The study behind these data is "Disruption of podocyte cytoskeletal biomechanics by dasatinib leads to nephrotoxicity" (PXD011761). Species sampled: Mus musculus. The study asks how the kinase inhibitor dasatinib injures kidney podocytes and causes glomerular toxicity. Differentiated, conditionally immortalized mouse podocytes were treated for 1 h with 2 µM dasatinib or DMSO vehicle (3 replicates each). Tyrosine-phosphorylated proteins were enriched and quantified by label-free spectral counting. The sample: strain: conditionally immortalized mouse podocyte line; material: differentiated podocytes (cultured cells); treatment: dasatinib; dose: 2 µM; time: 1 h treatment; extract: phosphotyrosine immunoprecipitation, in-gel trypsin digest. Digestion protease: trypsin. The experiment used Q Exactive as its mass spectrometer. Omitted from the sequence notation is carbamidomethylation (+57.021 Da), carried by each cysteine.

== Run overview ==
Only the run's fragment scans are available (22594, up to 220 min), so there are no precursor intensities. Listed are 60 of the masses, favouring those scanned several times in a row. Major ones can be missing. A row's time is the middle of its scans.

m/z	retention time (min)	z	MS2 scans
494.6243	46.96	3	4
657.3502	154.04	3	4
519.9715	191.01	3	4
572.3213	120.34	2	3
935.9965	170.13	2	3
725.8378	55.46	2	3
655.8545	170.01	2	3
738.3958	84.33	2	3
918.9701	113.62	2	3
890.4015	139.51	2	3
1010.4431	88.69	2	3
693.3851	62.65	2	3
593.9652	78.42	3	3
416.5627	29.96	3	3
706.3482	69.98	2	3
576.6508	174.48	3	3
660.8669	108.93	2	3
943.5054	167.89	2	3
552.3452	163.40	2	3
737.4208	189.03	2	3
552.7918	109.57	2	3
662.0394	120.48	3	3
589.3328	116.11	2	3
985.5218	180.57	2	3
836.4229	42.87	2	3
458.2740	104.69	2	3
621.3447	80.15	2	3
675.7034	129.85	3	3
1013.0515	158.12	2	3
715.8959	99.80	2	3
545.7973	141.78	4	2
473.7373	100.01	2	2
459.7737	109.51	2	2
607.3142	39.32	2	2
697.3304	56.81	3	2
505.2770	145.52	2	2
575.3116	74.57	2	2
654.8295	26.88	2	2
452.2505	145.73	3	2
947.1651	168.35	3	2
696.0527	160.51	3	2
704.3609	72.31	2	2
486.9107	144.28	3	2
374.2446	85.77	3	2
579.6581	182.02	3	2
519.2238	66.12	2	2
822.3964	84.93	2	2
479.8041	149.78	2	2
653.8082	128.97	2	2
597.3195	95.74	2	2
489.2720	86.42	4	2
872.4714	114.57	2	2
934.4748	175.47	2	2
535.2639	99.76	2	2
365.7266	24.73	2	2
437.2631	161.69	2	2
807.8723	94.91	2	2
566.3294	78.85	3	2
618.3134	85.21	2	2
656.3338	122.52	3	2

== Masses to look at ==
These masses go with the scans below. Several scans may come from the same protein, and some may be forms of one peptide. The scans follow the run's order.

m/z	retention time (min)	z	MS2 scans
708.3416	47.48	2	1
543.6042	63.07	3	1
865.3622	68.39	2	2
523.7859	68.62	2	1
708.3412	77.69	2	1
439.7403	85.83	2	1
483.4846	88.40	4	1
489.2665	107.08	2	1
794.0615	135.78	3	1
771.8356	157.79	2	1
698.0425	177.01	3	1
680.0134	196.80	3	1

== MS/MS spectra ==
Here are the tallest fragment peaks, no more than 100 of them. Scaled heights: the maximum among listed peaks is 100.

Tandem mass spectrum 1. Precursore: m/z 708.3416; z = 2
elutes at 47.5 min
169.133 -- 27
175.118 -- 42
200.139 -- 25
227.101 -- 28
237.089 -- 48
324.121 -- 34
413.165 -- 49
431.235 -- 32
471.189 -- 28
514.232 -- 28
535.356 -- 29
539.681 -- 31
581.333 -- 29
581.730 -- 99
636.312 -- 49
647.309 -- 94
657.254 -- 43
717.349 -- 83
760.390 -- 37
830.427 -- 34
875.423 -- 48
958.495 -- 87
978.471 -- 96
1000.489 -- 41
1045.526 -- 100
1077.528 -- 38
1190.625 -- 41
Peak identities: 175.118: y1 +R, 717.349: y6, 830.427: y7 +L, 958.495: y8 +Q, 1045.526: y9 +S, 636.312: y11²⁺ +PE
Sequence: SGPESQLNADELR (0.99)

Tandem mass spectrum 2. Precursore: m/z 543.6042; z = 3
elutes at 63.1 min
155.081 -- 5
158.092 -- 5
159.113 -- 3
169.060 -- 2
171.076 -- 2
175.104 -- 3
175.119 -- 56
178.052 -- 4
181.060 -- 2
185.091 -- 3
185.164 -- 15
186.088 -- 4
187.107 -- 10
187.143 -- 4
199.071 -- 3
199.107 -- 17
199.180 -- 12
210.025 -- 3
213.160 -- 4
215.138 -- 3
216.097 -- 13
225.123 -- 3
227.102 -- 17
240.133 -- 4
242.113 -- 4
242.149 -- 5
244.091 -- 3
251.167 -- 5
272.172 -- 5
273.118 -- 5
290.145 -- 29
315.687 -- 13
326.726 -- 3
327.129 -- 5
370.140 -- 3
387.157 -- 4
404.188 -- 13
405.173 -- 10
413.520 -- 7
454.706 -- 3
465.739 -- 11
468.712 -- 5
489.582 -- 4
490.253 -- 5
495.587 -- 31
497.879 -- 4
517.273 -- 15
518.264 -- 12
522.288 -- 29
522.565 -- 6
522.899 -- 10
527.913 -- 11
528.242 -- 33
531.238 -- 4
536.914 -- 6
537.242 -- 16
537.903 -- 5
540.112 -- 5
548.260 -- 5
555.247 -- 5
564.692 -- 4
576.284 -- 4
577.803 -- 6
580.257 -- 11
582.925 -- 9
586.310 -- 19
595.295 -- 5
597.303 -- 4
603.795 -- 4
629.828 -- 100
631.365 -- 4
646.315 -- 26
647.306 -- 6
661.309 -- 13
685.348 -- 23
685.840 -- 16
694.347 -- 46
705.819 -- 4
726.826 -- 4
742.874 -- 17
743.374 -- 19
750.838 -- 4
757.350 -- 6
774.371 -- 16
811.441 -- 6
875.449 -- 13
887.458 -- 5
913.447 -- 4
Peak identities: 175.119: y1 +R, 251.167: y4²⁺ +LRG, 315.687: y5²⁺ +E, 465.739: y8²⁺ +NAD, 522.288: y9²⁺ +L, 586.310: y10²⁺ +Q, 629.828: y11²⁺ +S, 694.347: y12²⁺ +E, 742.874: y13²⁺ +P, 495.587: y13³⁺, 242.113: b3 +SGP, 158.092: y1-NH3, 913.447: y8-NH3, 577.803: y10-NH3²⁺, 685.348: y12-H2O²⁺, 685.840: y12-NH3²⁺, 743.374: y13²⁺ 13C
Sequence: SGPESQLNADELRGR (0.99)

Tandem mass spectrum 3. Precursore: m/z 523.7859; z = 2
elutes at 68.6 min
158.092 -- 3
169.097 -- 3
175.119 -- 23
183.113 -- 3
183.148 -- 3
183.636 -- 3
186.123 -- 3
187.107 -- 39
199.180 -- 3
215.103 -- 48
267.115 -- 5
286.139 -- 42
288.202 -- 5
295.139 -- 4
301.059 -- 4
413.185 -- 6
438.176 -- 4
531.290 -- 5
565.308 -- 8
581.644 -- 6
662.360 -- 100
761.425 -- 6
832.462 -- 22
Peak identities: 175.119: y1 +R, 288.202: y2 +L, 662.360: y5 +M(+15.99)QV, 832.462: y7 +LG, 215.103: b2 +DV, 158.092: y1-NH3, 187.107: a2
Sequence: DVLGM(+15.99)QVLR (0.98)

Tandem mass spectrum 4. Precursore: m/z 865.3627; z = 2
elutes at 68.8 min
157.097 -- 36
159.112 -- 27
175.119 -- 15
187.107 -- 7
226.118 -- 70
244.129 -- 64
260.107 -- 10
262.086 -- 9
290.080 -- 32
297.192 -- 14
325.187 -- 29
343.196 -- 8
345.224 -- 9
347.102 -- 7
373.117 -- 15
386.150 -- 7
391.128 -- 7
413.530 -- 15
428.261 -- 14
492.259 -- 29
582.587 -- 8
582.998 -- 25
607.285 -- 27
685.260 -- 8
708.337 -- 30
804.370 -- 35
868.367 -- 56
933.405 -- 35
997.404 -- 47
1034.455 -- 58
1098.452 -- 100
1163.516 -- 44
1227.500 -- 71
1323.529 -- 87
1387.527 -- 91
Peak identities: 175.119: y1 +R, 345.224: y3 +GL, 492.259: y4 +M(+15.99), 607.285: y5 +D, 708.337: y6 +T, 868.367: y7 +C, 997.404: y8 +E, 1098.452: y9 +T, 1227.500: y10 +E, 1387.527: y11 +C, 157.097: b2 +GV, 244.129: b3 +S, 343.196: b4 +V, 428.261: y4-CH4SO, 804.370: y7-CH4SO, 933.405: y8-CH4SO, 1034.455: y9-CH4SO, 1323.529: y11-CH4SO, 685.260: y11-H2O²⁺, 226.118: b3-H2O, 325.187: b4-H2O, 159.112: internal VS-CO, 187.107: internal VS, 260.107: internal VC, 262.086: internal CT, 290.080: internal CE, 373.117: internal CET-H2O, 391.128: internal CET
Sequence: GVSVCETECTDM(+15.99)GLR (0.99)

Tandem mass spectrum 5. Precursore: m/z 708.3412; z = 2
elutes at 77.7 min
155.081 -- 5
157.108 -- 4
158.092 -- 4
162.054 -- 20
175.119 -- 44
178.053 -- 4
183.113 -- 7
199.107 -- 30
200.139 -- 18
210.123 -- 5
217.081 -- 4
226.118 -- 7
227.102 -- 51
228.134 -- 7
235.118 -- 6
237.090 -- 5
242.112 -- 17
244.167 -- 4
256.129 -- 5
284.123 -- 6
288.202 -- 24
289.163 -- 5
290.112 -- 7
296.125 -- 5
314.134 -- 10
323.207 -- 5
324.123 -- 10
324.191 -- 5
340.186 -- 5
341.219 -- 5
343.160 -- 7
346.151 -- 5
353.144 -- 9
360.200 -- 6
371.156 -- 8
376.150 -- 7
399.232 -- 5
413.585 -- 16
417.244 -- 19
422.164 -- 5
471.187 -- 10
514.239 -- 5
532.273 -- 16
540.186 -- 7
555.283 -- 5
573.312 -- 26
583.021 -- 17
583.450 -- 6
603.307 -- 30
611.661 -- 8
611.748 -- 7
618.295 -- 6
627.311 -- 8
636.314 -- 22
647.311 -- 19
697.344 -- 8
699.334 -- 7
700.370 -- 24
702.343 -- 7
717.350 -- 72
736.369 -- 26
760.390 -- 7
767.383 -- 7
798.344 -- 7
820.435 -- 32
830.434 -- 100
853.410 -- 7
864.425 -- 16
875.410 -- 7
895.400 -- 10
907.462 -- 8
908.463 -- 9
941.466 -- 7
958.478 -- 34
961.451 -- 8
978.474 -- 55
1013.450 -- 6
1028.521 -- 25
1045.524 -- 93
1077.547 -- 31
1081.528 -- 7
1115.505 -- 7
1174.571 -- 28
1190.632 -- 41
The same precursor as scan 1, but 30 min later. The peaks in common include that scan's y1, y6, y7, y9 and y11²⁺.
Peak identities: 175.119: y1 +R, 288.202: y2 +L, 417.244: y3 +E, 532.273: y4 +D, 603.307: y5 +A, 717.350: y6 +N, 830.434: y7 +L, 1045.524: y9 +SQ, 1174.571: y10 +E, 636.314: y11²⁺ +P, 242.112: b3 +SGP, 371.156: b4 +E, 699.334: b7 +SQL, 157.108: y1-H2O, 158.092: y1-NH3, 399.232: y3-H2O, 941.466: y8-NH3, 627.311: y11-H2O²⁺, 353.144: b4-H2O, 343.160: a4, 155.081: internal GP, 199.107: internal PE-CO, 200.139: internal LN-CO, 217.081: internal ES, 227.102: internal PE, 228.134: internal LN, 284.123: internal GPE, 296.125: internal PES-H2O, 314.134: internal PES
Sequence: SGPESQLNADELR (0.99)

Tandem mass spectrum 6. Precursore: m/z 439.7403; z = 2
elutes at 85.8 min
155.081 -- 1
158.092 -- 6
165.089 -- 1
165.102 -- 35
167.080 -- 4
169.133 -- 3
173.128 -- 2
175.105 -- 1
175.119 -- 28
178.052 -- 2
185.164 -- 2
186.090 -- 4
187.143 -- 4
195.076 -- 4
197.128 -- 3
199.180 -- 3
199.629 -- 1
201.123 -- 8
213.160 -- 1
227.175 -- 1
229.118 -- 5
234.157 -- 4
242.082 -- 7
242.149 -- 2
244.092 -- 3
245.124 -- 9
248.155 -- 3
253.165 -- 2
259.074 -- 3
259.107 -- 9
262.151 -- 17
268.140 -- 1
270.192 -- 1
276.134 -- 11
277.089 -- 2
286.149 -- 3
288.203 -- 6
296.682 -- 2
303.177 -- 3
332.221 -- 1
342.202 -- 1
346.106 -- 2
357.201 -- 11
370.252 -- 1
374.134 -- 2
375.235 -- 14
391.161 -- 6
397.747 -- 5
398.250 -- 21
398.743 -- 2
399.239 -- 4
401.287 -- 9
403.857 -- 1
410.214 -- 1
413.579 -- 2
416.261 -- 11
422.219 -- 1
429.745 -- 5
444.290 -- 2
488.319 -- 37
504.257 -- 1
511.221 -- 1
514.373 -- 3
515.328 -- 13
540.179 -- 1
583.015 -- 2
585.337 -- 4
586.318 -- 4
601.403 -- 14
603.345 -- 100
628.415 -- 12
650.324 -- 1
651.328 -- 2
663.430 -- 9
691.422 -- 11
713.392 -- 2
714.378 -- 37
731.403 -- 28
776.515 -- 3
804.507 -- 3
Peak identities: 175.119: y1 +R, 262.151: y2 +S, 375.235: y3 +L, 488.319: y4 +L, 603.345: y5 +D, 731.403: y6 +Q, 276.134: b2 +FQ, 391.161: b3 +D, 158.092: y1-NH3, 245.124: y2-NH3, 585.337: y5-H2O, 586.318: y5-NH3, 713.392: y6-H2O, 714.378: y6-NH3, 357.201: y6-H2O²⁺, 259.107: b2-NH3, 374.134: b3-NH3, 173.128: internal LS-CO, 199.180: internal LL-CO, 201.123: internal LS, 227.175: internal LL, 229.118: internal DL, 244.092: internal QD, 342.202: internal DLL
Sequence: FQDLLSR (0.99)
Probably co-isolated: LRQPPVIVLQR, charge 3, m/z 440.28; its peaks: 270.192: b2, 303.177: y2, 398.250: b3, 416.261: y3, 515.328: y4, 628.415: y5, 691.422: b6, 804.507: b7

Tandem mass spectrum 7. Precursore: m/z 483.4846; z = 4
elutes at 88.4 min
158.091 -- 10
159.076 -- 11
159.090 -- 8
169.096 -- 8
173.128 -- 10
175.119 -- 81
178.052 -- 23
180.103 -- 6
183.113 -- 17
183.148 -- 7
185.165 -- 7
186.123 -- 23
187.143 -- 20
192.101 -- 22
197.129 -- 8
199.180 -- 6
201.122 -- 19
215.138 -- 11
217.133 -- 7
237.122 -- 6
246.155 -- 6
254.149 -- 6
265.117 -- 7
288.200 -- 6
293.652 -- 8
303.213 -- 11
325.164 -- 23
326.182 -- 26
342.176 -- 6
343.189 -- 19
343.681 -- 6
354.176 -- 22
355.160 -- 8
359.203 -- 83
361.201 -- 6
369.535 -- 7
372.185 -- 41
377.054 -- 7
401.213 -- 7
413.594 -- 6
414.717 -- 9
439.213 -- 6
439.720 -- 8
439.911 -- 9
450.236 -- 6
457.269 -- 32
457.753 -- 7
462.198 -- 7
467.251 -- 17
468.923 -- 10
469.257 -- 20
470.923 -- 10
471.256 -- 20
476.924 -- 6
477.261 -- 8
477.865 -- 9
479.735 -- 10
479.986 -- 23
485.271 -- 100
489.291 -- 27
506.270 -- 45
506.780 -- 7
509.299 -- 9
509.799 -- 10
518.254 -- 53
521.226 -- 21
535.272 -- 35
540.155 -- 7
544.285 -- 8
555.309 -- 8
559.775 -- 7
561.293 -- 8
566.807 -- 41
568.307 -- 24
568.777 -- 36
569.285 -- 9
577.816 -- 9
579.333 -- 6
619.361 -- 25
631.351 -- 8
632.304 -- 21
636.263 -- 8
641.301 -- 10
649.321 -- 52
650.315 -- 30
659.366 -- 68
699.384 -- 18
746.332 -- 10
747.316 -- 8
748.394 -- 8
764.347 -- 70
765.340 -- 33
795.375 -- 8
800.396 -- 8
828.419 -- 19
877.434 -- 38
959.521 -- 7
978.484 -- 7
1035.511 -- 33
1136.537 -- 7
Peak identities: 303.213: y2 +RK, 489.291: y3 +W, 649.321: y4 +C, 325.164: y4²⁺, 764.347: y5 +D, 877.434: y6 +L, 978.484: y7 +T, 1035.511: y8 +G, 518.254: y8²⁺, 1136.537: y9 +T, 568.777: y9²⁺, 650.315: y10²⁺ +Y, 186.123: b2 +KG, 372.185: b4 +AD, 485.271: b5 +I, 632.304: b6 +M(+15.99), 795.375: b7 +Y, 746.332: y5-H2O, 747.316: y5-NH3, 559.775: y9-H2O²⁺, 641.301: y10-H2O²⁺, 169.096: b2-NH3, 354.176: b4-H2O, 355.160: b4-NH3, 568.307: b6-CH4SO, 159.090: Imm-W
Sequence: KGADIM(+15.99)YTGTLDCWRK (0.99)

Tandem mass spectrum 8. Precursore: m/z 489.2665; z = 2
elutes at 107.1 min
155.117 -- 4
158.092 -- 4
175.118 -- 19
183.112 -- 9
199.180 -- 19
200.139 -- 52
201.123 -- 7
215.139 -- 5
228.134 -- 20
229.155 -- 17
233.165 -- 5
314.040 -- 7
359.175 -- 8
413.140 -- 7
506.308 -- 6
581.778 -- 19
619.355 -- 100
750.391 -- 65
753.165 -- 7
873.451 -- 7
Peak identities: 175.118: y1 +R, 619.355: y5, 750.391: y6 +M, 228.134: b2 +NL, 359.175: b3 +M, 158.092: y1-NH3, 200.139: a2
Sequence: NLMPSFIR (0.90)

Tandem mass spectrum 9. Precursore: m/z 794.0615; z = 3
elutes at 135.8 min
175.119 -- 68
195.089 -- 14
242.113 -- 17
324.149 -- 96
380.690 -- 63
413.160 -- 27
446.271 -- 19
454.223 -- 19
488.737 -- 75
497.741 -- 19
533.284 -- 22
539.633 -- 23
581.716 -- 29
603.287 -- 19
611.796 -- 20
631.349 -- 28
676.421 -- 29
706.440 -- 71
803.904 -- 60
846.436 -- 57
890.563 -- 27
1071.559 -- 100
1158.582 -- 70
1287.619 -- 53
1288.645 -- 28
Peak identities: 175.119: y1 +R, 533.284: y4 +AWT, 846.436: y7 +ELA, 1071.559: y9 +PQ, 1158.582: y10 +S, 1287.619: y11 +E, 195.089: b2 +HG, 324.149: b6²⁺, 380.690: b7²⁺ +L, 454.223: b8²⁺ +F, 497.741: b9²⁺ +S, 611.796: b11²⁺ +VE, 488.737: b9-H2O²⁺
Sequence: HGVDTHLFSVESPQELAAWTR (0.99)

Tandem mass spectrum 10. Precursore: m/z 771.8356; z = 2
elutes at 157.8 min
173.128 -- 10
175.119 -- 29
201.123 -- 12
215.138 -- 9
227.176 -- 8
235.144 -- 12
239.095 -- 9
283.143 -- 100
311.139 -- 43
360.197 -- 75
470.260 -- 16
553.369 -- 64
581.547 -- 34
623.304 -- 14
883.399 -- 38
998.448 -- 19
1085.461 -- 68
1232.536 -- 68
Peak identities: 175.119: y1 +R, 360.197: y3 +GQ, 883.399: y7, 998.448: y8 +D, 1085.461: y9 +S, 1232.536: y10 +F, 311.139: b2 +YF, 283.143: a2
Sequence: YFFSDNFFDGQR (0.99)

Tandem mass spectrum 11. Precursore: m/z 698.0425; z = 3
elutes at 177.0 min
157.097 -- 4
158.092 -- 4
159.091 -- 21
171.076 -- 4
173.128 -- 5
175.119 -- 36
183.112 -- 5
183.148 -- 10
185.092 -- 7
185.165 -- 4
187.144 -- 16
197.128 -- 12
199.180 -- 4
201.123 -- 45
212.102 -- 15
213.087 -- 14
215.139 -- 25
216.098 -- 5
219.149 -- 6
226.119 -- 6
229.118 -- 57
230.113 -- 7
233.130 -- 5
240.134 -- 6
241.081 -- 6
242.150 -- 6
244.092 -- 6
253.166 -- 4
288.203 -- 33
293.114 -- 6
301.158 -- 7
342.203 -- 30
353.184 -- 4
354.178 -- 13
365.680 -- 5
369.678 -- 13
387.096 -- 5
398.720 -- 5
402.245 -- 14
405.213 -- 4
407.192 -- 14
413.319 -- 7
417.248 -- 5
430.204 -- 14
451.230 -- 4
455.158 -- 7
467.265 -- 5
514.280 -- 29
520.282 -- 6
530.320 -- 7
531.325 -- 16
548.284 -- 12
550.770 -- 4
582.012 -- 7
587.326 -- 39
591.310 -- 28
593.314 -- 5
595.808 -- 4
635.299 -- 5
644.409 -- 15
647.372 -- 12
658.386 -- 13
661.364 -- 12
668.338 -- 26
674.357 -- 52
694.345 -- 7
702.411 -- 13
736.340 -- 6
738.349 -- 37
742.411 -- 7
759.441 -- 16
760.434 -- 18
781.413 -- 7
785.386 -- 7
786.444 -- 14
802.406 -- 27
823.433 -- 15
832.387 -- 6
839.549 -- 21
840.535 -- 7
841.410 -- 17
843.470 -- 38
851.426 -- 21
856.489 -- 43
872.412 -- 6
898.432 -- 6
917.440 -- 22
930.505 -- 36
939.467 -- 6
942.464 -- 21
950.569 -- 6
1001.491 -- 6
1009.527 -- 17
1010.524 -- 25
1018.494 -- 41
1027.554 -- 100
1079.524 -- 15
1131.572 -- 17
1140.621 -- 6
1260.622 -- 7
Peak identities: 175.119: y1 +R, 288.203: y2 +L, 417.248: y3 +E, 530.320: y4 +L, 658.386: y5 +Q, 786.444: y7 +GA, 843.470: y8 +G, 930.505: y9 +S, 1027.554: y10 +P, 514.280: y10²⁺, 1140.621: y11 +L, 215.139: b2 +LT, 158.092: y1-NH3, 1009.527: y10-H2O, 1010.524: y10-NH3, 197.128: b2-H2O, 187.144: a2, 407.192: internal PPPD, 591.310: internal PPPDLA
Sequence: LTPPPDLAM(+15.99)LPSGGAQLELR (0.99)

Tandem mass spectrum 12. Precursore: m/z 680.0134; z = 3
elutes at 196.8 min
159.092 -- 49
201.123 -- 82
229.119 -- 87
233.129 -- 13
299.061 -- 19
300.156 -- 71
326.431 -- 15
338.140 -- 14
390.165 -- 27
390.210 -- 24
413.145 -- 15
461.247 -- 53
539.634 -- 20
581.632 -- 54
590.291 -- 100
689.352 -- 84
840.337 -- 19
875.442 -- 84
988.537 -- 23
Peak identities: 390.210: y3 +TNR, 461.247: y4 +A, 590.291: y5 +E, 689.352: y6 +V, 875.442: y7 +W, 988.537: y8 +I, 229.119: b2 +DL, 300.156: b3 +A, 201.123: a2, 390.165: internal PYE, 159.092: Imm-W
Sequence: DLALFTPYEIWVEATNR (0.99)

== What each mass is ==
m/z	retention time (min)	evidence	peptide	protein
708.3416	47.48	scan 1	SGPESQLNADELR	Gdf15
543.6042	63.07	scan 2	SGPESQLNADELRGR	Gdf15
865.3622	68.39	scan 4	GVSVCETECTDM(+15.99)GLR	Mtarc2
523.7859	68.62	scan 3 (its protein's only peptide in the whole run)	DVLGM(+15.99)QVLR	Glod4 (rests on one peptide)
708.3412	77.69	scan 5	SGPESQLNADELR	Gdf15
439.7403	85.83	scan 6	FQDLLSR	Gdf15
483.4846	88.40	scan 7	KGADIM(+15.99)YTGTLDCWRK	Slc25a4
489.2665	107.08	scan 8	NLMPSFIR	Sav1
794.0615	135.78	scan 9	HGVDTHLFSVESPQELAAWTR	Snta1
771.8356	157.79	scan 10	YFFSDNFFDGQR	Sav1
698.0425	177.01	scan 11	LTPPPDLAM(+15.99)LPSGGAQLELR	a variant or close relative of Gdf15
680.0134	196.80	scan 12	DLALFTPYEIWVEATNR	Crlf1

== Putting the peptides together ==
- Scans 1, 2, 5, 6 and 11: 4 peptides of Growth/differentiation factor 15 (Gdf15, Q9Z0J7) or of its close relatives.
- Scans 8 and 10: 2 peptides of Protein salvador homolog 1 (Sav1, Q8VEB2). These scans cover residues 32-39 and 134-145 of its 386 residues.